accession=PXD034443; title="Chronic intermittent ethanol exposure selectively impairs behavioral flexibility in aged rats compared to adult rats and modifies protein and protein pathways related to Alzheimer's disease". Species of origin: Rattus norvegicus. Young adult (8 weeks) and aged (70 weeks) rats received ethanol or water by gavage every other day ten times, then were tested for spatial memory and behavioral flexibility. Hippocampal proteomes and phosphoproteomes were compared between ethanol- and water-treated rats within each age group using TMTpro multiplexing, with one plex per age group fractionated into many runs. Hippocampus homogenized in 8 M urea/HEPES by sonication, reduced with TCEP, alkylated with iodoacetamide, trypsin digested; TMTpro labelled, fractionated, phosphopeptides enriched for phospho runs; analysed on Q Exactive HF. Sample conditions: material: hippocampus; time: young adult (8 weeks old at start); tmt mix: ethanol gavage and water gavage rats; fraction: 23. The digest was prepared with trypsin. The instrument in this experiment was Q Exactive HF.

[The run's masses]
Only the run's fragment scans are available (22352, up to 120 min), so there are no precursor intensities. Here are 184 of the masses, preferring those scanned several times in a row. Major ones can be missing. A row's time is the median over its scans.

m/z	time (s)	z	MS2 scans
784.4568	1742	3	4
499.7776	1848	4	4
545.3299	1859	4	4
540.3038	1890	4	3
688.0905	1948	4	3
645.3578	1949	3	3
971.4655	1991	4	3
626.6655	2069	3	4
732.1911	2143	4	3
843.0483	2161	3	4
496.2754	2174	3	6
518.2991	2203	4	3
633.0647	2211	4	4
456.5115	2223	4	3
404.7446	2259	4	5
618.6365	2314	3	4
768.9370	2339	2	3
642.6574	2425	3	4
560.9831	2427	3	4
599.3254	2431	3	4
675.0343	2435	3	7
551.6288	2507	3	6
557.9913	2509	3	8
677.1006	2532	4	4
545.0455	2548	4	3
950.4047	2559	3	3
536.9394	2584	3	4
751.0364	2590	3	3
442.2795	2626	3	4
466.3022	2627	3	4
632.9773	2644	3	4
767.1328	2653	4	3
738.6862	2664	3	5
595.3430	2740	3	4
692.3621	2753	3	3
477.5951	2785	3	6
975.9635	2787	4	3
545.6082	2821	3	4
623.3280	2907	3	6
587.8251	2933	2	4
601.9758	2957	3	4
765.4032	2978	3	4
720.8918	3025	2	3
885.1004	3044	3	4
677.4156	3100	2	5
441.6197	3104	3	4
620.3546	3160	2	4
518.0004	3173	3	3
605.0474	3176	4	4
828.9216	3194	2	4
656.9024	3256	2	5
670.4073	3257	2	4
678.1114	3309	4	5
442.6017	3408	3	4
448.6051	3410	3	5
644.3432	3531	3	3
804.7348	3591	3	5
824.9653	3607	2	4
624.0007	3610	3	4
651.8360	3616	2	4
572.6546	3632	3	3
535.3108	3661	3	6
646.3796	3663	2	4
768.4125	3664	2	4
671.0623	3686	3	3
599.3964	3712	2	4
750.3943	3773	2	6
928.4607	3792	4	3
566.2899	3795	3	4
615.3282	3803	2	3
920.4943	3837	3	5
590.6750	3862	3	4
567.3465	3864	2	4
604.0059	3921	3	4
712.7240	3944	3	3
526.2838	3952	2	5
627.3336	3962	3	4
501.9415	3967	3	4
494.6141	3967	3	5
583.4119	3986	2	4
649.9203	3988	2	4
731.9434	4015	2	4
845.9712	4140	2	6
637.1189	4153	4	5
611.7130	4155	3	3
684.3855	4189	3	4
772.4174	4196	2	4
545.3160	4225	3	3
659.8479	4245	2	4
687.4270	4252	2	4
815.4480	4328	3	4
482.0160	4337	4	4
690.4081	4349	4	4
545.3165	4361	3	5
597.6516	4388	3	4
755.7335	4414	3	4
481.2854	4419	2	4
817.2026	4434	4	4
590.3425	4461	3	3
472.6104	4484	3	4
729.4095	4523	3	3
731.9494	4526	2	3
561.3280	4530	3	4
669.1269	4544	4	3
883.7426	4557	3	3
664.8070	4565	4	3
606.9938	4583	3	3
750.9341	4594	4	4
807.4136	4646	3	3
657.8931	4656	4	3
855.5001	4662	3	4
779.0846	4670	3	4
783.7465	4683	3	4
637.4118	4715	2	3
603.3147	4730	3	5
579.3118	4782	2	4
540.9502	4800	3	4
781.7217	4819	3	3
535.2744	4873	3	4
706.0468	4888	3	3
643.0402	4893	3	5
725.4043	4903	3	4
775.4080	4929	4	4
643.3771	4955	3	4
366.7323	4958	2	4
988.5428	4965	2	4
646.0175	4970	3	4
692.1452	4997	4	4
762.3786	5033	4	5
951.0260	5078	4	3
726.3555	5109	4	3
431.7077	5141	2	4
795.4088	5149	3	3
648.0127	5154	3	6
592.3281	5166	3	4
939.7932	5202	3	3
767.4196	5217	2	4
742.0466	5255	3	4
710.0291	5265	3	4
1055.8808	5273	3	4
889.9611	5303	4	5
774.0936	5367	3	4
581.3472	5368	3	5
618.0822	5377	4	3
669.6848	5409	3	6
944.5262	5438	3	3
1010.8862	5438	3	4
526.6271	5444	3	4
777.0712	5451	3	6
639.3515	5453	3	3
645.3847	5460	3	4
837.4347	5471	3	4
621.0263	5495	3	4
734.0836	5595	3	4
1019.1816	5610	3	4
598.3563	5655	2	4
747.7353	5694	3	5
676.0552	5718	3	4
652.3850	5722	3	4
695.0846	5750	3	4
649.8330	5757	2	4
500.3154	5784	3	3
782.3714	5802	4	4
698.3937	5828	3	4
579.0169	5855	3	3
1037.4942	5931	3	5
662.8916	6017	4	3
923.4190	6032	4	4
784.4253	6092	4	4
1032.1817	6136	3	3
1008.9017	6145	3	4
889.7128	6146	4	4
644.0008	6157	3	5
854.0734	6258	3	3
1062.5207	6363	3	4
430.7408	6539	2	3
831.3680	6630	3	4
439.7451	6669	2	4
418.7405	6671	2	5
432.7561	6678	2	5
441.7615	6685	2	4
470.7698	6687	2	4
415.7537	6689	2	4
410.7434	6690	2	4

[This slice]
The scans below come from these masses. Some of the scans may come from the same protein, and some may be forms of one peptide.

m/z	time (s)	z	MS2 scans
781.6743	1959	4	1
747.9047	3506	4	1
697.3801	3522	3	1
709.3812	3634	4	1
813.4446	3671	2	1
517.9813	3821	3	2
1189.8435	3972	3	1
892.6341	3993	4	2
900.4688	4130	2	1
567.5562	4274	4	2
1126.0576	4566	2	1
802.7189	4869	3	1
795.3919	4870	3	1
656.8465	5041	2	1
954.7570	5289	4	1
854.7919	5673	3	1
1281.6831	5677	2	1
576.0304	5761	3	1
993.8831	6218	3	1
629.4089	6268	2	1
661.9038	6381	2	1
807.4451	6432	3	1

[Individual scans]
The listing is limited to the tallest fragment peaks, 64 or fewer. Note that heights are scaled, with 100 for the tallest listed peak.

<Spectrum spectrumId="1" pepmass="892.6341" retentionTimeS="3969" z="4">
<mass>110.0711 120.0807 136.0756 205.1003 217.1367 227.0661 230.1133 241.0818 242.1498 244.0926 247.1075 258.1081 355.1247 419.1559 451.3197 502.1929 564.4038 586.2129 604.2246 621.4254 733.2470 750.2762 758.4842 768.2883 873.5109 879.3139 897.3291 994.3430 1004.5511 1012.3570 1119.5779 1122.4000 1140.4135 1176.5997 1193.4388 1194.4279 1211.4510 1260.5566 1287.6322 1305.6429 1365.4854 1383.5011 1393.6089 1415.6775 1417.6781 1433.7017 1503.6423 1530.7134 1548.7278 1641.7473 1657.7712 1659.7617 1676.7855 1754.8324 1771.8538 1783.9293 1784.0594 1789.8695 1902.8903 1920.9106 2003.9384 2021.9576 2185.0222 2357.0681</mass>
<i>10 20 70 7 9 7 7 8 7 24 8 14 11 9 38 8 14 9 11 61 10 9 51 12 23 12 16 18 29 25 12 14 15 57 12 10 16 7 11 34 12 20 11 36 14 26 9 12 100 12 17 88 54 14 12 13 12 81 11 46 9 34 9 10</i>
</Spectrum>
Proposed peptide: QEFDTM(ox)EDQAGDYTMLQDQEGDMDHGLK(tmtpro)
Conf.: confident, 99%
Labelled peaks:
y11: 1548.7278
y12-17: 1659.7617
y13: 1789.8695
imm. Y: 136.0756
y3: 621.4254
y8: 1176.5997
y12: 1676.7855
y4: 758.4842
y14: 1920.9106
y1: 451.3197
y10-18: 1415.6775
y15: 2021.9576
y9: 1305.6429
y6: 1004.5511
y10: 1433.7017
b8: 1012.3570
internal-DQ: 244.0926
y5: 873.5109
imm. F: 120.0807
b12: 1383.5011
b8-18: 994.3430
b7: 897.3291
b10: 1211.4510
b9: 1140.4135
b9-18: 1122.4000
y2: 564.4038
b2: 258.1081
y11-18: 1530.7134
b7-18: 879.3139
y13-18: 1771.8538
b10-18: 1193.4388
b6: 768.2883
y7: 1119.5779
b12-18: 1365.4854
y9-18: 1287.6322
b5-17: 604.2246
y14-18: 1902.8903
b10-17: 1194.4279
y18: 2357.0681
imm. H: 110.0711
b6-18: 750.2762
y15-18: 2003.9384
y16: 2185.0222
b4-18: 502.1929
b2-17: 241.0818
a2: 230.1133
internal-LQ: 242.1498

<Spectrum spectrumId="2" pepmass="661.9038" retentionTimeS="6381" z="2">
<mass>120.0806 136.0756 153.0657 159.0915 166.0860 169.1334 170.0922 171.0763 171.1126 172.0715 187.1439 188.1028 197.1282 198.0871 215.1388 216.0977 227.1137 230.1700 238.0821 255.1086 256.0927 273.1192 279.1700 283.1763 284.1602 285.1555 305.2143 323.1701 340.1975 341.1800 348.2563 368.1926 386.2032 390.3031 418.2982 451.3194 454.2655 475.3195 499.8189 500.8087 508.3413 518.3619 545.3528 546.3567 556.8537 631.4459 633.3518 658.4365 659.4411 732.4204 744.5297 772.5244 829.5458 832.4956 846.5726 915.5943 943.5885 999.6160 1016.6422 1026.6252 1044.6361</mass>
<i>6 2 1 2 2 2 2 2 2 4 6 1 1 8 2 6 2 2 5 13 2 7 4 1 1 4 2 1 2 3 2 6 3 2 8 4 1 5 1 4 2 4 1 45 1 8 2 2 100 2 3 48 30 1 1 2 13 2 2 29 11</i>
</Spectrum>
Proposed peptide: (tmtpro)-LGAILGNTIF
Conf.: confident, 99%
Labelled peaks:
b4: 659.4411
b5: 772.5244
b3: 546.3567
b6: 829.5458
b8-18: 1026.6252
internal-GNT-18: 255.1086
b7: 943.5885
b8: 1044.6361
internal-NT-18: 198.0871
b1: 418.2982
a4: 631.4459
internal-GNT: 273.1192
internal-NT: 216.0977
imm. F: 120.0806
internal-TI-28: 187.1439
b2: 475.3195
a3: 518.3619
internal-LGN: 285.1555
internal-GN: 172.0715
y2: 279.1700
internal-LGNT: 386.2032
a5: 744.5297
internal-TI: 215.1388
tag ion: 305.2143
a7: 915.5943
internal-LG: 171.1126
a1: 390.3031
y1: 166.0860
a8: 1016.6422
internal-TI-18: 197.1282
internal-NT-28: 188.1028

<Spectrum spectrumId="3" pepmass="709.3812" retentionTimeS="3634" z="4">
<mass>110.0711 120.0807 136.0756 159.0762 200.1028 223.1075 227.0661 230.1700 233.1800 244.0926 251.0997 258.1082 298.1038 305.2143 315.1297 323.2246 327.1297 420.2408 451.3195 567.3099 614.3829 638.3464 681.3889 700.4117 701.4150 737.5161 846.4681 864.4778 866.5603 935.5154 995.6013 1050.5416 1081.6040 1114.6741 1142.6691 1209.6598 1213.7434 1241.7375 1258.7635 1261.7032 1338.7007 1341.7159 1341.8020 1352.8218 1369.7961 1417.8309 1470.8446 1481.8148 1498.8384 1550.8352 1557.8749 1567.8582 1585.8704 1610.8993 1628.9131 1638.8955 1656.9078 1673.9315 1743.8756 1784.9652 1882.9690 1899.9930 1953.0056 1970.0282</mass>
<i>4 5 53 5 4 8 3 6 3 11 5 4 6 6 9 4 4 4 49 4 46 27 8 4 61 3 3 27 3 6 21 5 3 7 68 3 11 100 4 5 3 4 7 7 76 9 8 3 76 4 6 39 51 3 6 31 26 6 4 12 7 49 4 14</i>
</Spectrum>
Proposed peptide: (tmtpro)-K(tmtpro)EEFVQESAQDAYSYK(tmtpro)
Conf.: confident, 99%
Labelled peaks:
b5: 1241.7375
b6: 1369.7961
b7: 1498.8384
b4: 1142.6691
y3: 701.4150
imm. Y: 136.0756
b8: 1585.8704
b11: 1899.9930
y1: 451.3195
y2: 614.3829
b8-18: 1567.8582
b9-18: 1638.8955
y4: 864.4778
b9: 1656.9078
b3: 995.6013
b10: 1784.9652
internal-QD: 244.0926
a5: 1213.7434
internal-AQD: 315.1297
a7: 1470.8446
a4: 1114.6741
a6: 1341.8020
b11-17: 1882.9690
y5: 935.5154
tag ion: 305.2143
a9: 1628.9131
a8: 1557.8749
y6: 1050.5416
internal-SA: 159.0762
imm. F: 120.0807
internal-QE: 258.1082
internal-AQ: 200.1028
b12-18: 1953.0056
b1: 737.5161
b7-17: 1481.8148
y4-18: 846.4681
b2: 866.5603

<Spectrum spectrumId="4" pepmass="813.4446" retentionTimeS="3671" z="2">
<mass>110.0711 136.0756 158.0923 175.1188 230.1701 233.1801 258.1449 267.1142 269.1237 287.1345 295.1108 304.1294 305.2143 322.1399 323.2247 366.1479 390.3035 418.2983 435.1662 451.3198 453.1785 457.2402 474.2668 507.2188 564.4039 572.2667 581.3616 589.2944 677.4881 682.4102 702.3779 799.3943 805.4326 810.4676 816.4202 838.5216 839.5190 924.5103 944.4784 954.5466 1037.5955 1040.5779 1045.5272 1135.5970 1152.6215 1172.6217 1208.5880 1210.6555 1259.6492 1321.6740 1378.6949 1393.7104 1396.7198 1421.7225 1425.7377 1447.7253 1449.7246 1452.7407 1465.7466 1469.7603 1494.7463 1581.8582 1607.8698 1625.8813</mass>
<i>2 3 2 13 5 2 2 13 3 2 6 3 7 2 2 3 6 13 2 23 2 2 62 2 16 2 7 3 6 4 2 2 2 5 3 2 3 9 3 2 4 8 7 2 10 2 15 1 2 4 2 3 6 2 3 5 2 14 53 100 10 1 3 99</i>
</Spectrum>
Proposed peptide: (tmtpro)-LYTQNIDGLER
Conf.: confident, 99%
Labelled peaks:
prec: 1625.8813
y4: 474.2668
y10: 1208.5880
y1: 175.1188
b1: 418.2983
b7: 1152.6215
b5: 924.5103
b2: 581.3616
y9: 1045.5272
tag ion: 305.2143
a1: 390.3035
b4: 810.4676
b3: 682.4102
b6: 1037.5955
y7: 816.4202
imm. Y: 136.0756
y8: 944.4784
y5: 589.2944
y7-17: 799.3943
y2-17: 287.1345
y5-17: 572.2667
y4-17: 457.2402
y1-17: 158.0923
b7-17: 1135.5970
y6: 702.3779
internal-YTQN: 507.2188

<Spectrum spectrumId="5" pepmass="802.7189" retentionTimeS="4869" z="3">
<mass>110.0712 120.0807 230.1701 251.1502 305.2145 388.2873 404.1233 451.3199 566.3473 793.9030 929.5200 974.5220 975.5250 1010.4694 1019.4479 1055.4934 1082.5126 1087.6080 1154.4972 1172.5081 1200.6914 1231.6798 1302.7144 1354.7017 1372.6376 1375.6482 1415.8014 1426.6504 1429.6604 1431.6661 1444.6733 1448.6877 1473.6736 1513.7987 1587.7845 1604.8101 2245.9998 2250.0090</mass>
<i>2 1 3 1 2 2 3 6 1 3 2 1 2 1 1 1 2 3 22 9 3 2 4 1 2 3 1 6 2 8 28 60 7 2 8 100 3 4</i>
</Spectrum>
Proposed peptide: (tmtpro)-C(cam)YFEDVTSTDTYFK(tmtpro), carrying a sodium ion in place of a proton (+21.982 Da) at an undetermined site
Conf.: possible, 40%
Labelled peaks:
y1: 451.3199
tag ion: 305.2145
b5: 1019.4479
imm. F: 120.0807

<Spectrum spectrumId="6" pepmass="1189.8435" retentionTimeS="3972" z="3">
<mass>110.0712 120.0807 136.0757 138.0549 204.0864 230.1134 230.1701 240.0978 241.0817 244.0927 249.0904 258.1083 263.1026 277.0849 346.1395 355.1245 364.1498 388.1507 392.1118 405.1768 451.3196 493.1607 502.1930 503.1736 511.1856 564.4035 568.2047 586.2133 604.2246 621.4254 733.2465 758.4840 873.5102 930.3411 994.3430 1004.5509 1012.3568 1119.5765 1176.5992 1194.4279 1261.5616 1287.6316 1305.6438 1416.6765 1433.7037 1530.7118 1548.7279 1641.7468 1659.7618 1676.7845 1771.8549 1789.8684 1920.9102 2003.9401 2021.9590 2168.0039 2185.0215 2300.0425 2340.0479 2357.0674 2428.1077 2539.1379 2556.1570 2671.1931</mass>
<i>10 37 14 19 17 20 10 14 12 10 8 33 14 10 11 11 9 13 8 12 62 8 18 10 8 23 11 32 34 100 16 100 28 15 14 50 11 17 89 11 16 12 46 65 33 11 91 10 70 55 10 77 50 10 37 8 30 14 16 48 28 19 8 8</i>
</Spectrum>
Same neutral mass as scan 1, in a different charge state and at about the same time. Recurring here: that scan's y10, y11, y12, y13, y14, y15, y16 and y18.
Proposed peptide: QEFDTM(ox)EDQAGDYTMLQDQEGDMDHGLK(tmtpro)
Conf.: confident, 99%
Labelled peaks:
y4: 758.4840
y3: 621.4254
y11: 1548.7279
y8: 1176.5992
y13: 1789.8684
y12-17: 1659.7618
y10-17: 1416.6765
y1: 451.3196
y12: 1676.7845
y14: 1920.9102
y6: 1004.5509
y18: 2357.0674
y9: 1305.6438
y15: 2021.9590
imm. F: 120.0807
b5-17: 604.2246
y10: 1433.7037
b2: 258.1083
y16: 2185.0215
y19: 2428.1077
y5: 873.5102
y2: 564.4035
a2: 230.1134
y20-17: 2539.1379
b4-18: 502.1930
y7: 1119.5765
y18-17: 2340.0479
imm. Y: 136.0757
y17: 2300.0425
b2-18: 240.0978
b8-18: 994.3430
internal-FD: 263.1026
b3-17: 388.1507
b3: 405.1768
b2-17: 241.0817
y9-18: 1287.6316
y11-18: 1530.7118
b10-17: 1194.4279
b8: 1012.3568
internal-FDT-18: 346.1395
imm. H: 110.0712
internal-DQ: 244.0927
internal-M(ox)E: 277.0849
y15-18: 2003.9401
b4-17: 503.1736
y13-18: 1771.8549
internal-FDT: 364.1498
y16-17: 2168.0039
internal-M(ox)ED: 392.1118
internal-TM(ox): 249.0904
y20: 2556.1570
y21: 2671.1931
internal-FDTM(ox): 511.1856
internal-DTM(ox)E: 493.1607

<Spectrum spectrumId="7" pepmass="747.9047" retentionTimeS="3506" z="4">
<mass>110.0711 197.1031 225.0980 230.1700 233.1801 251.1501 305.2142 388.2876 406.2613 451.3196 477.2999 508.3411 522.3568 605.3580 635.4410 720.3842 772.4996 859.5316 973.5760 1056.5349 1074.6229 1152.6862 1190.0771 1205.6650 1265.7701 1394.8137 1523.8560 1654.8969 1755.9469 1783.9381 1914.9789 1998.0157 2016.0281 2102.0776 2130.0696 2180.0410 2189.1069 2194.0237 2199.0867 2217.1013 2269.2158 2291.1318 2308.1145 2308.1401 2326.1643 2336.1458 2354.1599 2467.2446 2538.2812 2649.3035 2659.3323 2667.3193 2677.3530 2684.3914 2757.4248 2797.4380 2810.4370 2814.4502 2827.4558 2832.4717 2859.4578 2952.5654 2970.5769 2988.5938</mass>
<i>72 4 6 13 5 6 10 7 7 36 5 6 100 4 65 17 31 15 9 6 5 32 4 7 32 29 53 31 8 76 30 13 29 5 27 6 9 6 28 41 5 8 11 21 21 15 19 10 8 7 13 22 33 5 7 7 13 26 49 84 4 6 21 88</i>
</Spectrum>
Proposed peptide: (tmtpro)-TAQDK(tmtpro)IEEMEMTNSHLAK(tmtpro)
Conf.: confident, 99%
Labelled peaks:
y2: 522.3568
prec: 2988.5938
b10: 1783.9381
imm. H: 110.0711
y3: 635.4410
b8: 1523.8560
b14: 2217.1013
y1: 451.3196
b5: 1152.6862
b6: 1265.7701
b9: 1654.8969
y4: 772.4996
b11: 1914.9789
b7: 1394.8137
b12: 2016.0281
b14-18: 2199.0867
b13: 2130.0696
a15: 2326.1643
b15: 2354.1599
b4: 720.3842
b15-18: 2336.1458
y5: 859.5316
b12-18: 1998.0157
b16: 2467.2446
tag ion: 305.2142
y6: 973.5760
a14: 2189.1069
a10: 1755.9469
b17: 2538.2812
y8: 1205.6650
b1: 406.2613
b13-18(2+): 1056.5349
internal-SH: 225.0980
internal-HL: 251.1501
y7: 1074.6229
b2: 477.2999
a13: 2102.0776
y14: 2269.2158
internal-SH-28: 197.1031
b3: 605.3580

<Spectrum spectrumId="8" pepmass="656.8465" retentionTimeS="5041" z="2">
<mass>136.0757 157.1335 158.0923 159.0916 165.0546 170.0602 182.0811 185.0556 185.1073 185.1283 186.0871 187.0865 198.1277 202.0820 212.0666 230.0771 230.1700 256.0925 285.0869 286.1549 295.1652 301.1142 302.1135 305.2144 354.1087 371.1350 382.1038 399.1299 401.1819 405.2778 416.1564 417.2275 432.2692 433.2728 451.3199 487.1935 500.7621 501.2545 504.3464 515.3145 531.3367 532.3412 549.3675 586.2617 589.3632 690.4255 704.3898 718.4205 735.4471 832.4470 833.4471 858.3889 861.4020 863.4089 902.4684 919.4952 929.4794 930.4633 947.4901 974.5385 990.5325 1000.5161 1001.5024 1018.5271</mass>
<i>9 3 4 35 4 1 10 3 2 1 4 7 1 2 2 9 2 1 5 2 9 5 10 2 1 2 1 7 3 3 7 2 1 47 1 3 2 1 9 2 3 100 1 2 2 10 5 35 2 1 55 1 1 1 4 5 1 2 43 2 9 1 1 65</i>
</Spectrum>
Proposed peptide: (tmtpro)-QVWDNALY
Conf.: confident, 99%
Labelled peaks:
b2: 532.3412
b6: 1018.5271
b4: 833.4471
b1: 433.2728
b5: 947.4901
imm. W: 159.0916
b3: 718.4205
internal-WD: 302.1135
y1: 182.0811
a3: 690.4255
internal-DN: 230.0771
a2: 504.3464
imm. Y: 136.0757
a6: 990.5325
y2: 295.1652
internal-WDN: 416.1564
internal-DNA: 301.1142
a5: 919.4952
internal-NA: 186.0871
internal-NA-28: 158.0923
internal-AL-28: 157.1335
a1: 405.2778
internal-VWD: 401.1819
internal-WDNA: 487.1935
internal-VW: 286.1549
b2-17: 515.3145
tag ion: 305.2144
internal-DN-28: 202.0820
b5-17: 930.4633
b5-18: 929.4794
internal-AL: 185.1283
b6-17: 1001.5024
b6-18: 1000.5161

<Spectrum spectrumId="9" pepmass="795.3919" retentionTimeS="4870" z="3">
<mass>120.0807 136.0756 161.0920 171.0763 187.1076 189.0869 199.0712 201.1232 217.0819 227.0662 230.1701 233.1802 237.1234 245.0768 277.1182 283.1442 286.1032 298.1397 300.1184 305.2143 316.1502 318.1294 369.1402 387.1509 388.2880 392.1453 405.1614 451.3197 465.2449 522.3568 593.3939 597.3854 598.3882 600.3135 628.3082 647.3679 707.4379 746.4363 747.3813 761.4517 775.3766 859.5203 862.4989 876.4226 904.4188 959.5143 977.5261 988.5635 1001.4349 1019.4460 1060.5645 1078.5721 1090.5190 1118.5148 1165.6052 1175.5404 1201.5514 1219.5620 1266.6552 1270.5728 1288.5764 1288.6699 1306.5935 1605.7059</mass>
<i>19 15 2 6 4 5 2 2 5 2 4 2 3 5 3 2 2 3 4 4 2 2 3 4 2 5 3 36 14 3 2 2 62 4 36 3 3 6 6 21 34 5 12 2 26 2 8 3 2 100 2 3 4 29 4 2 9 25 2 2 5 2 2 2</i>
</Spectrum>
Proposed peptide: (tmtpro)-C(cam)YFEDVTSTDTYFK(tmtpro)
Conf.: confident, 99%
Labelled peaks:
b5: 1019.4460
y2: 598.3882
y1: 451.3197
b2: 628.3082
b3: 775.3766
b6: 1118.5148
b4: 904.4188
b7: 1219.5620
y3: 761.4517
imm. F: 120.0807
imm. Y: 136.0756
b1: 465.2449
y4: 862.4989
b7-18: 1201.5514
y5: 977.5261
a3: 747.3813
internal-TS-18: 171.0763
internal-TS: 189.0869
internal-TD: 217.0819
internal-FED: 392.1453
b8-18: 1288.5764
internal-ED: 245.0768
internal-TDT-18: 300.1184
a2: 600.3135
a6: 1090.5190
tag ion: 305.2143
y7: 1165.6052
y6: 1078.5721
internal-TSTD: 405.1614
internal-DVT-18: 298.1397
internal-FE: 277.1182
internal-TS-28: 161.0920
y5-18: 959.5143
b8: 1306.5935
b5-18: 1001.4349
internal-DVT: 316.1502
y8: 1266.6552
internal-ED-18: 227.0662
a4: 876.4226
internal-TDT: 318.1294
internal-TD-18: 199.0712
y6-18: 1060.5645
b11-18: 1605.7059
internal-VT: 201.1232

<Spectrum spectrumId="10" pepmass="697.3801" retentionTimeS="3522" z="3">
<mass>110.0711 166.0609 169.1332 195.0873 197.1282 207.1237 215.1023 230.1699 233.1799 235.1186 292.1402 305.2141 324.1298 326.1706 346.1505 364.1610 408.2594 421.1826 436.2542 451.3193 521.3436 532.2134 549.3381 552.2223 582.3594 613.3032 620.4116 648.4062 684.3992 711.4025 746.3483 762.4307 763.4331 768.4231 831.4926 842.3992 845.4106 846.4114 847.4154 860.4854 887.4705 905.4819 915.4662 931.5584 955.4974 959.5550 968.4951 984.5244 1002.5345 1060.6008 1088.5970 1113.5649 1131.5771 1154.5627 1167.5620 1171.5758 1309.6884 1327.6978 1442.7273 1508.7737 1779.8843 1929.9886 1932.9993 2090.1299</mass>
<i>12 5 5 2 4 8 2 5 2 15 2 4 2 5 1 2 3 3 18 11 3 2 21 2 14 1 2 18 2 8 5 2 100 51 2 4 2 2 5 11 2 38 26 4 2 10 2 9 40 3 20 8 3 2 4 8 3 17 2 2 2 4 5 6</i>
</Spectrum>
Proposed peptide: (tmtpro)-MIVDPVEPHGEMK(tmtpro)
Conf.: confident, 99%
Labelled peaks:
b4: 763.4331
y4: 768.4231
y6: 1002.5345
y5: 905.4819
b2: 549.3381
b7: 1088.5970
b3: 648.4062
b1: 436.2542
y9: 1327.6978
internal-PH: 235.1186
y2: 582.3594
imm. H: 110.0711
y1: 451.3193
b5: 860.4854
b6: 959.5550
y6-18: 984.5244
internal-PH-28: 207.1237
y3: 711.4025
y7-18: 1113.5649
prec: 2090.1299
internal-PV-28: 169.1332
internal-PVE: 326.1706
tag ion: 305.2141
a6: 931.5584
internal-PV: 197.1282
y7: 1131.5771
internal-EPHG: 421.1826
a7: 1060.6008
a1: 408.2594
y9-18: 1309.6884
a2: 521.3436
y5-18: 887.4705
internal-VD: 215.1023
b11: 1508.7737
internal-PHG: 292.1402
internal-HG: 195.0873
internal-HGE: 324.1298
y10: 1442.7273
internal-PHGEM: 552.2223
a3: 620.4116
internal-EPH: 364.1610
internal-EPH-18: 346.1505

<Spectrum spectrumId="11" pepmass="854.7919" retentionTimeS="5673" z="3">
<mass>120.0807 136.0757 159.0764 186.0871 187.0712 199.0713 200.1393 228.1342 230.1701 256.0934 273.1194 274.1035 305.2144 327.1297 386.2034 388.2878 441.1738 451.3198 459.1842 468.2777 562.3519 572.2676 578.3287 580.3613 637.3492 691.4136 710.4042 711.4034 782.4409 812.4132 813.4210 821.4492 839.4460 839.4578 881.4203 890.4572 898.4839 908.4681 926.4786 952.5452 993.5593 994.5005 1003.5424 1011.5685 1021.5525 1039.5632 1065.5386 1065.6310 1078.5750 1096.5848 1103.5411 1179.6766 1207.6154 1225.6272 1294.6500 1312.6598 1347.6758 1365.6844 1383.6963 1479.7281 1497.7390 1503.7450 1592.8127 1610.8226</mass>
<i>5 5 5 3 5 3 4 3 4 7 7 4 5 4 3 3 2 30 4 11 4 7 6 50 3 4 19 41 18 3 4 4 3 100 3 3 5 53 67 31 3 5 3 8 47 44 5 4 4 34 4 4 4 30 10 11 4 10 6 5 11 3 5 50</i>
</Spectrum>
Proposed peptide: (tmtpro)-YIEESIGESANLLGAMEK(tmtpro)
Conf.: confident, 99%
Labelled peaks:
y5: 839.4578
b5: 926.4786
b5-18: 908.4681
y2: 580.3613
b12: 1610.8226
b6-18: 1021.5525
b6: 1039.5632
y3: 711.4034
b7: 1096.5848
y6: 952.5452
y1: 451.3198
b8: 1225.6272
b3: 710.4042
y4: 782.4409
b11: 1497.7390
b1: 468.2777
b9: 1312.6598
b10-18: 1365.6844
b9-18: 1294.6500
a6: 1011.5685
internal-GES-18: 256.0934
internal-SAN: 273.1194
b10: 1383.6963
internal-GE: 187.0712
b12-18: 1592.8127
a5: 898.4839
tag ion: 305.2144
imm. Y: 136.0757
b11-18: 1479.7281
internal-SA: 159.0764
y7: 1065.6310
internal-GES: 274.1035
b7-18: 1078.5750
y8: 1179.6766
internal-NL-28: 200.1393
y2-18: 562.3519
b8-18: 1207.6154
b4: 839.4460
internal-SANL: 386.2034
internal-NL: 228.1342
internal-AN: 186.0871

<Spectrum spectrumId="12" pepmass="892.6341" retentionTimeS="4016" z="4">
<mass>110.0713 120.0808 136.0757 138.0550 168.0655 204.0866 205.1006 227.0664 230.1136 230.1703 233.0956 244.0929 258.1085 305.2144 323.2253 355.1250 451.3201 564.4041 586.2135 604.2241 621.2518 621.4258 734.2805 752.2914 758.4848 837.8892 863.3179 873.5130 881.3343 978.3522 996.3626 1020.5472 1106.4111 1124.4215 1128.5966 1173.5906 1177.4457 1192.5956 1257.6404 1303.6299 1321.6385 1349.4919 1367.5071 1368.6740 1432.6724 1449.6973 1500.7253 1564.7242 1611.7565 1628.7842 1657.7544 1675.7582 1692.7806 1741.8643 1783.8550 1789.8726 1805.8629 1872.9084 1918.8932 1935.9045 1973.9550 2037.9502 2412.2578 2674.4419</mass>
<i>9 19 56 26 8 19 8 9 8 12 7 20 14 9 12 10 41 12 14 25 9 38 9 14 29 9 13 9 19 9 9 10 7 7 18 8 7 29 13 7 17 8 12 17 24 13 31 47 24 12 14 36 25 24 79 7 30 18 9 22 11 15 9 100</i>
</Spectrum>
The same precursor as scan 1. A modification may sit on another residue here, which would move the fragments between the two sites. Recurring here: that scan's b2, y1, y2, y3, y4 and y5.
Proposed peptide: QEFDTMEDQAGDYTMLQDQEGDM(ox)DHGLK(tmtpro)
Conf.: confident, 99%
Labelled peaks:
imm. Y: 136.0757
y11: 1564.7242
y1: 451.3201
y3: 621.4258
y12-17: 1675.7582
y11-64: 1500.7253
y13: 1805.8629
y4: 758.4848
y8: 1192.5956
y12: 1692.7806
b5-17: 604.2241
y10-17: 1432.6724
y13-64: 1741.8643
internal-DQ: 244.0929
b7: 881.3343
imm. F: 120.0808
y14-64: 1872.9084
y8-64: 1128.5966
y9: 1321.6385
y15: 2037.9502
b6: 752.2914
b2: 258.1085
y9-64: 1257.6404
b7-18: 863.3179
y10: 1449.6973
y12-64: 1628.7842
y2: 564.4041
b12: 1367.5071
y15-64: 1973.9550
y6: 1020.5472
b8-18: 978.3522
y5: 873.5130
b8: 996.3626
b5: 621.2518
y14-18: 1918.8932
y12-18(2+): 837.8892
tag ion: 305.2144
b6-18: 734.2805
imm. H: 110.0713
b12-18: 1349.4919
internal-TM-28: 205.1006
a2: 230.1136
b9-18: 1106.4111
b10-18: 1177.4457
b9: 1124.4215
y9-18: 1303.6299
internal-TM: 233.0956

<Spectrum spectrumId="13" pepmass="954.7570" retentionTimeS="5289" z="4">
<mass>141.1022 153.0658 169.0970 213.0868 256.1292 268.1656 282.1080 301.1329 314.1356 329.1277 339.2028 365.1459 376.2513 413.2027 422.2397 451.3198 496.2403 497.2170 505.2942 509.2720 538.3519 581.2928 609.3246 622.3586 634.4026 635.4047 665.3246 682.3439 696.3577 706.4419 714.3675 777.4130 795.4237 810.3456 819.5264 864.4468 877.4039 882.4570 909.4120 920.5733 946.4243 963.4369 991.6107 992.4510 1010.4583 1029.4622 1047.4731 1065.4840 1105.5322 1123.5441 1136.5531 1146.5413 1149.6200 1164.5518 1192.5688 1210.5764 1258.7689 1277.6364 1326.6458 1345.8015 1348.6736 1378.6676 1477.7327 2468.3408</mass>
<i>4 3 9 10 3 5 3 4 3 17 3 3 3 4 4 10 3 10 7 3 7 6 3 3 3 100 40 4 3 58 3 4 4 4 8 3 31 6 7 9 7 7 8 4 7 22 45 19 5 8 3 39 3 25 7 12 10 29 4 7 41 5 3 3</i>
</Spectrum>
Proposed peptide: (tmtpro)-AEC(cam)PDSTVLAPAC(cam)PAPSEVTISPAVATIAPSK(tmtpro)
Conf.: confident, 99%
Labelled peaks:
y3: 635.4047
y4: 706.4419
b7-18: 1047.4731
b10: 1348.6736
b3: 665.3246
b8-18: 1146.5413
b5: 877.4039
b9: 1277.6364
b8: 1164.5518
b7: 1065.4840
internal-PAC(cam): 329.1277
y10: 1258.7689
internal-PAC(cam)PA: 497.2170
internal-PD: 213.0868
y1: 451.3198
y6: 920.5733
internal-AP: 169.0970
y7: 991.6107
y5: 819.5264
y11: 1345.8015
b6-18: 946.4243
b2: 505.2942
y2: 538.3519
internal-PAPSEV: 581.2928
internal-PAV: 268.1656
internal-AP-28: 141.1022
internal-PSEV: 413.2027
internal-APS: 256.1292
internal-PSE: 314.1356
y22: 2468.3408
a8: 1136.5531
b1: 376.2513
internal-PAVA: 339.2028

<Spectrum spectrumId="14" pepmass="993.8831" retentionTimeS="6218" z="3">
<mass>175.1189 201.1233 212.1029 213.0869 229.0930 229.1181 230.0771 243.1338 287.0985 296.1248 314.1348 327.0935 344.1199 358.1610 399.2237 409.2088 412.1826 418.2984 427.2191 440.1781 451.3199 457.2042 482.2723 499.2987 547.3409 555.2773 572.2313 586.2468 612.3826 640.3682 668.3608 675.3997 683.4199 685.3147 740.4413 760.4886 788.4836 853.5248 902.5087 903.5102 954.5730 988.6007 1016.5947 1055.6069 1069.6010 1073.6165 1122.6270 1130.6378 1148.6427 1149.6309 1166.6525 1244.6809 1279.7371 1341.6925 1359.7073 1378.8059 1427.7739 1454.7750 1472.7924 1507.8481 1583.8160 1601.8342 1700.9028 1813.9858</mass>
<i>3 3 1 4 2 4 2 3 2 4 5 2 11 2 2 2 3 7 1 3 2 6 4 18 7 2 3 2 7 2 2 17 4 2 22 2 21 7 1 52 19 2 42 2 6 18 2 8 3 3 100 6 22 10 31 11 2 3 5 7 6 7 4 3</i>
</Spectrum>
Proposed peptide: (tmtpro)-LEQLDLGGNDLEVLPDTLGALPNLR
Conf.: confident, 99%
Labelled peaks:
y11: 1166.6525
b5: 903.5102
b6: 1016.5947
b10: 1359.7073
y7: 740.4413
y12: 1279.7371
b4: 788.4836
y9: 954.5730
y4: 499.2987
b7: 1073.6165
b3: 675.3997
y13: 1378.8059
internal-GGND: 344.1199
b10-18: 1341.6925
b8: 1130.6378
b12: 1601.8342
y14: 1507.8481
y5: 612.3826
b2: 547.3409
b1: 418.2984
y8: 853.5248
y10: 1069.6010
b9: 1244.6809
b12-18: 1583.8160
internal-PDT: 314.1348
b11: 1472.7924
b13: 1700.9028
y6: 683.4199
y4-17: 482.2723
internal-LD: 229.1181
internal-PDT-18: 296.1248
internal-PD: 213.0869
internal-LD-28: 201.1233
b11-18: 1454.7750
y1: 175.1189
internal-LE: 243.1338
b14: 1813.9858
y11-17: 1149.6309
y11-18: 1148.6427
internal-PDTLGA: 555.2773
b7-18: 1055.6069
internal-GND: 287.0985
y12(2+): 640.3682
a6: 988.6007
internal-ND: 230.0771
a4: 760.4886
internal-DLE: 358.1610
internal-GGN: 229.0930
internal-LDLG: 399.2237
internal-LPDT: 427.2191
internal-PN: 212.1029

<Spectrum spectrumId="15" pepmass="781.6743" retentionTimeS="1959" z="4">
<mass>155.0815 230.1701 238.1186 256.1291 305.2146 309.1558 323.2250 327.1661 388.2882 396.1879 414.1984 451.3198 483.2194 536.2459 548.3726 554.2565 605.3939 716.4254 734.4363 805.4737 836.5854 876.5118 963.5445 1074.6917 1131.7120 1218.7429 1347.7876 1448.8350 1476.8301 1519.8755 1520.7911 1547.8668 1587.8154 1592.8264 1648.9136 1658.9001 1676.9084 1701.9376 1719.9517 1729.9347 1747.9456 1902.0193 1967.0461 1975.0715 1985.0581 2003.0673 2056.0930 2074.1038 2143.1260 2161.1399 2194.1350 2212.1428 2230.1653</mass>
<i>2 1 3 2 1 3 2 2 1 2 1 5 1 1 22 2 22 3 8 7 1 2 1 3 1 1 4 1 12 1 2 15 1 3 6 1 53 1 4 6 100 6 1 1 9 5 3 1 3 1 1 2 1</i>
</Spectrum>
Proposed peptide: (tmtpro)-K(tmtpro)VTHGSEEAEAPGTASSAAEGPK(tmtpro)
Conf.: confident, 99%
Labelled peaks:
b11: 1747.9456
b10: 1676.9084
y2: 548.3726
y3: 605.3939
b9: 1547.8668
b8: 1476.8301
b14-18: 1985.0581
y4: 734.4363
y5: 805.4737
b11-18: 1729.9347
a10: 1648.9136
b13: 1902.0193
y1: 451.3198
b14: 2003.0673
a11: 1719.9517
b7: 1347.7876
internal-PGT-18: 238.1186
b15-18: 2056.0930
b16-18: 2143.1260
b4: 1074.6917
y4-18: 716.4254
internal-PGT: 256.1291
internal-APGT: 327.1661
y6: 876.5118
internal-PG: 155.0815
a14: 1975.0715
a9: 1519.8755
b6: 1218.7429
b15: 2074.1038
internal-PGTAS: 414.1984
a8: 1448.8350
b5: 1131.7120
b16: 2161.1399
b10-18: 1658.9001
tag ion: 305.2146
b17-18: 2230.1653
y7: 963.5445
b2: 836.5854

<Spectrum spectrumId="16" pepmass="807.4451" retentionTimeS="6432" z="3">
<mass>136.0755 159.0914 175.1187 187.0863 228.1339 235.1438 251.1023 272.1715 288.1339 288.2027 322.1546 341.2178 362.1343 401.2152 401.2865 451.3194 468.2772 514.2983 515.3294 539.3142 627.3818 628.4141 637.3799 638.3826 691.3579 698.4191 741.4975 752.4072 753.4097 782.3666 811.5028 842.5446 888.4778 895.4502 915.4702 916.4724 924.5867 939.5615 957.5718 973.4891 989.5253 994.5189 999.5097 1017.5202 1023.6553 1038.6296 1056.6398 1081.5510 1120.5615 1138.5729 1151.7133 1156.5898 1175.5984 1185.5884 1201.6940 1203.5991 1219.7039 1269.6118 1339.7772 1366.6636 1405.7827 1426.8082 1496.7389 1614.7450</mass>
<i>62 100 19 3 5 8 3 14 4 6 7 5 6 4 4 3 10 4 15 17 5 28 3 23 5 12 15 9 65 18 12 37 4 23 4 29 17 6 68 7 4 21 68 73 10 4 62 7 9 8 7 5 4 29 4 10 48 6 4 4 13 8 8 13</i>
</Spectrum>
Proposed peptide: (tmtpro)-TESC(cam)LVSGMQVLLALLEPR
Conf.: confident, 99%
Labelled peaks:
b5: 895.4502
b6: 994.5189
y1: 175.1187
b4: 782.3666
y8: 924.5867
y2: 272.1715
y7: 811.5028
y6: 698.4191
y9: 1023.6553
b8-18: 1120.5615
y13: 1426.8082
b11: 1496.7389
b8: 1138.5729
y10: 1151.7133
b7: 1081.5510
b9: 1269.6118
internal-QVL: 341.2178
y5: 627.3818
y12: 1339.7772
y3: 401.2152
y4: 514.2983
Likely co-fragmented peptide: (tmtpro)-YAVDYTWYVDTILNLIR/3 at m/z 808.10, with y2 288.2027, y3 401.2865, y4 515.3294, b2 539.3142, y5 628.4141, b3 638.3826, y6 741.4975, b4 753.4097, y7 842.5446, b5 916.4724, y8 957.5718, b6 1017.5202, y9 1056.6398, b7 1203.5991, y10 1219.7039, b8 1366.6636, y11 1405.7827

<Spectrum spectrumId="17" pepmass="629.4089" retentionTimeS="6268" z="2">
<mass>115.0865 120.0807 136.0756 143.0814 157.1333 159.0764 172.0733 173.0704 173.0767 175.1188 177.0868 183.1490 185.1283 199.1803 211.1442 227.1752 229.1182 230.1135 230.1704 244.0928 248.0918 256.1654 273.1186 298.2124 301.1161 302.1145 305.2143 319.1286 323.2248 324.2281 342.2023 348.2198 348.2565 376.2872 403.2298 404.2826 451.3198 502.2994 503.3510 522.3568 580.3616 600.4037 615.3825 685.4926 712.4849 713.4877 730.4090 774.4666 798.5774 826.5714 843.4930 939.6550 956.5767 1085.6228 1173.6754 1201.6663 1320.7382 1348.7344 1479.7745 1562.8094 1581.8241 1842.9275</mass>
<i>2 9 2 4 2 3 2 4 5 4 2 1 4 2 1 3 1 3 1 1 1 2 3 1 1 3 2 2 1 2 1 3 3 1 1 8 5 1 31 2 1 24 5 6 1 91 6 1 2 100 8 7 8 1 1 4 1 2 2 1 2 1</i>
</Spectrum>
Proposed peptide: (tmtpro)-VVPILLAAAS
Conf.: confident, 99%
Labelled peaks:
b5: 826.5714
b4: 713.4877
b2: 503.3510
b3: 600.4037
b1: 404.2826
b6: 939.6550
a4: 685.4926
internal-AA: 143.0814
internal-LA: 185.1283
y3-18: 230.1135
y2-18: 159.0764
internal-IL: 227.1752
internal-AA-28: 115.0865
a5: 798.5774
y2: 177.0868
internal-IL-28: 199.1803
internal-PIL: 324.2281
internal-LAA: 256.1654
tag ion: 305.2143
internal-LA-28: 157.1333
internal-PI: 211.1442
internal-LLA: 298.2124
internal-PI-28: 183.1490
a1: 376.2872

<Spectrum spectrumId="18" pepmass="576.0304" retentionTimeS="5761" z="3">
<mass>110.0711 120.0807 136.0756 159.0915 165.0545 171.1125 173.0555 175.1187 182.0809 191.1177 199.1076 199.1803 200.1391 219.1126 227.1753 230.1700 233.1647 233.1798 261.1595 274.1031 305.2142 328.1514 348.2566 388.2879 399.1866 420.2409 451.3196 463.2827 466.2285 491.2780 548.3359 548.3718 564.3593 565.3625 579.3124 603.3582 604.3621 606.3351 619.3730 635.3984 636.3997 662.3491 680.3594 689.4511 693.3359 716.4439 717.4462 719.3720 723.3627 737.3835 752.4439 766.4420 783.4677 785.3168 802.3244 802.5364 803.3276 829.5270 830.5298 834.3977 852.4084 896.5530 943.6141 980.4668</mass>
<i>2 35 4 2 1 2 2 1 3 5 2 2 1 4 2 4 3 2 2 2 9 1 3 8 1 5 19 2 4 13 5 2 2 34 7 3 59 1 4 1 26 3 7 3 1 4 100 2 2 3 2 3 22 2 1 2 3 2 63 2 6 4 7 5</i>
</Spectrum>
Proposed peptide: (tmtpro)-DAIILIFANK(tmtpro)
Conf.: probable, 90%
Lower-ranked matches: (tmtpro)-DALLLIFANK(tmtpro) (unlikely, 10%)
These differ only by I and L, which have the same mass.
Labelled peaks, assuming the first:
b4: 717.4462
b5: 830.5298
b3: 604.3621
imm. F: 120.0807
y2: 565.3625
y3: 636.3997
y4: 783.4677
y1: 451.3196
b2: 491.2780
tag ion: 305.2142
b6: 943.6141
internal-FA-28: 191.1177
y2-17: 548.3359
b1: 420.2409
y3-17: 619.3730
y5: 896.5530
internal-FA: 219.1126
internal-IF-28: 233.1647
y4-17: 766.4420
a4: 689.4511
a5: 802.5364
internal-IF: 261.1595
internal-II-28: 199.1803
a2: 463.2827
internal-II: 227.1753

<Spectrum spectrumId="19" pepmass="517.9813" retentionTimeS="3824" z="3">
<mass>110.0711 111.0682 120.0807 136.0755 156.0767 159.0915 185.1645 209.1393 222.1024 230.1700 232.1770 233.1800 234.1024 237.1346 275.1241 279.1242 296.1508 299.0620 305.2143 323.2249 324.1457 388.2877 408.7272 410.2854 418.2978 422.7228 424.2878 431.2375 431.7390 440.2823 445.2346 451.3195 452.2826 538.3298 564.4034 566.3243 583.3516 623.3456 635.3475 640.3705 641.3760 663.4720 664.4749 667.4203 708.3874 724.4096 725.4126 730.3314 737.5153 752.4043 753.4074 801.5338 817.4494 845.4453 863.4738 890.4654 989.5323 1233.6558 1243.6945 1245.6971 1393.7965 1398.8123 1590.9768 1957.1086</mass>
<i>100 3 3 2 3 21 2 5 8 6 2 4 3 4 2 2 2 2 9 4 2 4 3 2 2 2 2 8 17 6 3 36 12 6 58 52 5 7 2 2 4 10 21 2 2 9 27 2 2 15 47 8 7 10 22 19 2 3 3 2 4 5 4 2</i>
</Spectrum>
Proposed peptide: (tmtpro)-FNWHVIK(tmtpro)
Conf.: confident, 99%
Labelled peaks:
imm. H: 110.0711
y2: 564.4034
b2: 566.3243
y1: 451.3195
imm. W: 159.0915
b3: 752.4043
b1: 452.2826
y3: 663.4720
tag ion: 305.2143
a3: 724.4096
a2: 538.3298
internal-HV-28: 209.1393
internal-HV: 237.1346
b4(2+): 445.2346
imm. F: 120.0807
a1: 424.2878
internal-WH: 324.1457
internal-WH-28: 296.1508

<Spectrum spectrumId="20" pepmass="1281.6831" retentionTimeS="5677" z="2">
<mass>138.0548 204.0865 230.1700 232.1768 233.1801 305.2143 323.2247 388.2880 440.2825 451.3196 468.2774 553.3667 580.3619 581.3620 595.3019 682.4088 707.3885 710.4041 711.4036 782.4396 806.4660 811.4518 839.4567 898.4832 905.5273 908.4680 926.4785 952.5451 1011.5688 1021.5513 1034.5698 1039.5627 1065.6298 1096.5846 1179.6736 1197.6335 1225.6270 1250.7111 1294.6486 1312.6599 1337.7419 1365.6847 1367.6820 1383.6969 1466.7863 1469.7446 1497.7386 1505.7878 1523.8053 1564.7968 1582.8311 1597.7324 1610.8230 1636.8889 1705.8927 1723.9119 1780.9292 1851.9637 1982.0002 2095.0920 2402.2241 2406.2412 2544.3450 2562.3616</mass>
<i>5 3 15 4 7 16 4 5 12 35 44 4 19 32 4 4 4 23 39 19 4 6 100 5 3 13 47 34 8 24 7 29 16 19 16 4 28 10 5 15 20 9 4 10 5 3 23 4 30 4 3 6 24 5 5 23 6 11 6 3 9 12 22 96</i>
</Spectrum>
Same neutral mass as scan 11, in a different charge state and at about the same time. The peaks in common include that scan's b12, y1, y2, y3, y4, y6, y7 and y8.
Proposed peptide: (tmtpro)-YIEESIGESANLLGAMEK(tmtpro)
Conf.: confident, 99%
Labelled peaks:
prec: 2562.3616
b5: 926.4785
b1: 468.2774
y3: 711.4036
y1: 451.3196
y6: 952.5451
b2: 581.3620
y12: 1523.8053
b6: 1039.5627
b8: 1225.6270
b12: 1610.8230
b6-18: 1021.5513
b13: 1723.9119
b3: 710.4041
b11: 1497.7386
y10: 1337.7419
y2: 580.3619
b7: 1096.5846
y4: 782.4396
tag ion: 305.2143
y7: 1065.6298
y8: 1179.6736
b9: 1312.6599
b5-18: 908.4680
a1: 440.2825
b15: 1851.9637
y9: 1250.7111
b10: 1383.6969
b10-18: 1365.6847
a6: 1011.5688
b14: 1780.9292
y16: 1982.0002
y13: 1636.8889
b9-18: 1294.6486
y11: 1466.7863
a5: 898.4832
b13-18: 1705.8927
a2: 553.3667
y12-18: 1505.7878
a3: 682.4088
a8: 1197.6335
a12: 1582.8311
y17: 2095.0920
a11: 1469.7446

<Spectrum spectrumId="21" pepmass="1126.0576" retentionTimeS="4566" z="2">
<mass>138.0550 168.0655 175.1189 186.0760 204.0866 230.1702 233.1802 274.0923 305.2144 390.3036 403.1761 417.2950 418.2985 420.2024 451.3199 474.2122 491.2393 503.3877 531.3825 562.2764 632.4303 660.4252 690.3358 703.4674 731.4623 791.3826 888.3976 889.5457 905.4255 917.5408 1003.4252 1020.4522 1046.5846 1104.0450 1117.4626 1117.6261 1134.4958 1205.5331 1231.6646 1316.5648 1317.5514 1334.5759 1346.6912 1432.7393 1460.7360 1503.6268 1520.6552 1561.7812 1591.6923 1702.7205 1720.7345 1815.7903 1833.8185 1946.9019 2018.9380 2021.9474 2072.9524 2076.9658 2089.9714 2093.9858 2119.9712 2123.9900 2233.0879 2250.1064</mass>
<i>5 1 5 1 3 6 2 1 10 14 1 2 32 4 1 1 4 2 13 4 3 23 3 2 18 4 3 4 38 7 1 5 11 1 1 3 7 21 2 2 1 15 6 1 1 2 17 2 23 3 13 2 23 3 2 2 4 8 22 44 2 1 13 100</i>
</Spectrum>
Proposed peptide: (tmtpro)-ILEAWEANDNTQAAGGMR
Conf.: confident, 99%
Labelled peaks:
y9: 905.4255
b1: 418.2985
y15: 1591.6923
b3: 660.4252
y17: 1833.8185
y12: 1205.5331
b4: 731.4623
y14: 1520.6552
y13: 1334.5759
a1: 390.3036
y16: 1720.7345
b2: 531.3825
b6: 1046.5846
tag ion: 305.2144
b5: 917.5408
y11: 1134.4958
b9: 1346.6912
y1: 175.1189
y10: 1020.4522
a5: 889.5457
y5: 491.2393
y8: 791.3826
y6: 562.2764
y4: 420.2024
b7: 1117.6261
y7: 690.3358
y9-17: 888.3976
a3: 632.4303
y16-18: 1702.7205
b11: 1561.7812
y13-18: 1316.5648
b8: 1231.6646
a4: 703.4674
y14-17: 1503.6268
a2: 503.3877
y11-17: 1117.4626
y13-17: 1317.5514
y5-17: 474.2122
y4-17: 403.1761
y10-17: 1003.4252
b10: 1460.7360
a10: 1432.7393

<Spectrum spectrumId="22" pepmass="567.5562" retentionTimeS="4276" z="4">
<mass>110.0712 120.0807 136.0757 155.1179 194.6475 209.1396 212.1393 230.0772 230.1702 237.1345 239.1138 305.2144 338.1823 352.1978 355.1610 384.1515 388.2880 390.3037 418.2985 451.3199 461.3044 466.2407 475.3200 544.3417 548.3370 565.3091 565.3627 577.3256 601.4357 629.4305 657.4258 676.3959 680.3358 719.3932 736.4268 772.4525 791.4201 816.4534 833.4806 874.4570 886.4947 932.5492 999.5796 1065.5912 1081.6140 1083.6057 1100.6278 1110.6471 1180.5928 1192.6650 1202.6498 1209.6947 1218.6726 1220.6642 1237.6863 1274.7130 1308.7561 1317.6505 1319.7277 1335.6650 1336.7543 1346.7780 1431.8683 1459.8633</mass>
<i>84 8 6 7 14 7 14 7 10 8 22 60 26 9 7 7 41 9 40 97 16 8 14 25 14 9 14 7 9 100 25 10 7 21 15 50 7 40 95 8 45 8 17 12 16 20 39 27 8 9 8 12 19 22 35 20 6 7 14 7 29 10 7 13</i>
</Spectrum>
Proposed peptide: (tmtpro)-IGS(ph)LDNITHVPGGGNK(tmtpro)
Conf.: confident, 98%
Labelled peaks:
y1: 451.3199
y6: 833.4806
imm. H: 110.0712
tag ion: 305.2144
b5-98: 772.4525
b6-98: 886.4947
y6-17: 816.4534
b1: 418.2985
b8-98: 1100.6278
b9-98: 1237.6863
b10-98: 1336.7543
internal-THV: 338.1823
b3-98: 544.3417
b4-98: 657.4258
internal-TH: 239.1138
b7-98: 999.5796
y5: 736.4268
b2: 475.3200
y2-17: 548.3370
y2: 565.3627
internal-ITH: 352.1978
a1: 390.3037
internal-HV: 237.1345
internal-NITH: 466.2407
b8-18: 1180.5928
y7: 932.5492
internal-HV-28: 209.1396
b9-18: 1317.6505
internal-DN: 230.0772
b9: 1335.6650

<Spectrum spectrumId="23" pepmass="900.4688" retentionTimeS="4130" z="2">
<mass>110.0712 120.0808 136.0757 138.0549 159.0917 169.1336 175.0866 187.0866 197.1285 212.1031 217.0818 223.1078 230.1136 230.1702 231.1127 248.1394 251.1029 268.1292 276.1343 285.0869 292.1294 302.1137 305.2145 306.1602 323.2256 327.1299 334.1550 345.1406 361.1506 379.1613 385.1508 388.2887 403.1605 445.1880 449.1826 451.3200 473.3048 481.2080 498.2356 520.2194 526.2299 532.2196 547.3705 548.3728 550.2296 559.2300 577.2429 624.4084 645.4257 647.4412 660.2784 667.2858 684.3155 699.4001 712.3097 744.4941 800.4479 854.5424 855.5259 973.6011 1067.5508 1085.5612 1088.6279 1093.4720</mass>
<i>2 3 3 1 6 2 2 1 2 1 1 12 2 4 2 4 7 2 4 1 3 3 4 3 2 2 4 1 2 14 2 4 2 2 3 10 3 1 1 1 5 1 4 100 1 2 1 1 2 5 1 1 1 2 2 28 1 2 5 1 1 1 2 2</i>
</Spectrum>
Proposed peptide: SYQFWDTQPVPK(tmtpro)
Conf.: confident, 99%
Labelled peaks:
y2: 548.3728
y4: 744.4941
b3: 379.1613
a2: 223.1078
y1: 451.3200
b2: 251.1029
imm. W: 159.0917
b4: 526.2299
y5-17: 855.5259
y3: 647.4412
internal-FW: 334.1550
tag ion: 305.2145
internal-QF-28: 248.1394
internal-QF: 276.1343
internal-YQ: 292.1294
internal-WD: 302.1137
imm. F: 120.0808
imm. Y: 136.0757
internal-FW-28: 306.1602
internal-FWD: 449.1826
internal-TQ: 230.1136
internal-PV-28: 169.1336
b5: 712.3097
internal-PV: 197.1285
internal-WDT: 403.1605
internal-WDT-18: 385.1508
y7: 1088.6279
internal-DTQ-18: 327.1299
b3-18: 361.1506
y6: 973.6011
internal-DT: 217.0818
a4: 498.2356
internal-DTQ: 345.1406
internal-TQ-18: 212.1031
internal-FWDT: 550.2296
a5: 684.3155
internal-QFWD: 577.2429

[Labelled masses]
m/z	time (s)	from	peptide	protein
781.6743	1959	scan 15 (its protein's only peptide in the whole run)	(tmtpro)-K(tmtpro)VTHGSEEAEAPGTASSAAEGPK(tmtpro)	Nudcd3 (rests on one peptide)
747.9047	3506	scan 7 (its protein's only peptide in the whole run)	(tmtpro)-TAQDK(tmtpro)IEEMEMTNSHLAK(tmtpro)	Lrrfip2 (rests on one peptide)
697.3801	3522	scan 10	(tmtpro)-MIVDPVEPHGEMK(tmtpro)	Trim28
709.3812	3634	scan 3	(tmtpro)-K(tmtpro)EEFVQESAQDAYSYK(tmtpro)	Slc17a6
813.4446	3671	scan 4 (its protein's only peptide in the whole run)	(tmtpro)-LYTQNIDGLER	Sirt3 (rests on one peptide)
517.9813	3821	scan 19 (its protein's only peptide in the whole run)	(tmtpro)-FNWHVIK(tmtpro)	Gsr (rests on one peptide)
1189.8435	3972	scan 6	QEFDTM(ox)EDQAGDYTMLQDQEGDMDHGLK(tmtpro)	Mapt
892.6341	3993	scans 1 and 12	QEFDTM(ox)EDQAGDYTMLQDQEGDMDHGLK(tmtpro)	Mapt
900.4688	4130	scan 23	SYQFWDTQPVPK(tmtpro)	Nmt1
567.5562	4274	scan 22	(tmtpro)-IGS(ph)LDNITHVPGGGNK(tmtpro)	Mapt
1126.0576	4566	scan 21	(tmtpro)-ILEAWEANDNTQAAGGMR	Ppp6r2
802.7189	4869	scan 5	(tmtpro)-C(cam)YFEDVTSTDTYFK(tmtpro) + a sodium ion in place of a proton (+21.982 Da) (site open) (only a guess)	Sv2b, if the peptide is right
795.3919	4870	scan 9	(tmtpro)-C(cam)YFEDVTSTDTYFK(tmtpro)	Sv2b
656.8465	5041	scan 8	(tmtpro)-QVWDNALY	Sv2b
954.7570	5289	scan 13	(tmtpro)-AEC(cam)PDSTVLAPAC(cam)PAPSEVTISPAVATIAPSK(tmtpro)	Ppp6r2
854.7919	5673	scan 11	(tmtpro)-YIEESIGESANLLGAMEK(tmtpro)	Slc17a6
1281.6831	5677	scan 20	(tmtpro)-YIEESIGESANLLGAMEK(tmtpro)	Slc17a6
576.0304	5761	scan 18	(tmtpro)-DAIILIFANK(tmtpro)	Arf6 (or a close relative)
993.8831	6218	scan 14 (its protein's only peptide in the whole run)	(tmtpro)-LEQLDLGGNDLEVLPDTLGALPNLR	Scrib (rests on one peptide)
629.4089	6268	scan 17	(tmtpro)-VVPILLAAAS	Sv2b
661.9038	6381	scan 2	(tmtpro)-LGAILGNTIF	Sv2b
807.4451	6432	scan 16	(tmtpro)-TESC(cam)LVSGMQVLLALLEPR	Ppp6r2

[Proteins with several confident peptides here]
- Scans 1, 6, 12 and 22: 2 peptides of Microtubule-associated protein (Mapt, F1LST4). These scans cover residues 6-33 and 665-680 of its 775 residues.
- Scans 2, 8, 9 and 17: 4 peptides of Synaptic vesicle glycoprotein 2B (Sv2b, Q63564). These scans cover residues 373-380, 477-490, 636-645 and 654-663 of its 683 residues. Scan 5 may belong here too.
- Scans 3, 11 and 20: 2 peptides of Vesicular glutamate transporter 2 (Slc17a6, Q9JI12). These scans cover residues 281-298 and 561-576 of its 582 residues.
- Scans 13, 16 and 21: 3 peptides of Protein phosphatase 6, regulatory subunit 2 (Ppp6r2, A0A0G2JV49). These scans cover residues 261-279, 458-475 and 859-890 of its 949 residues.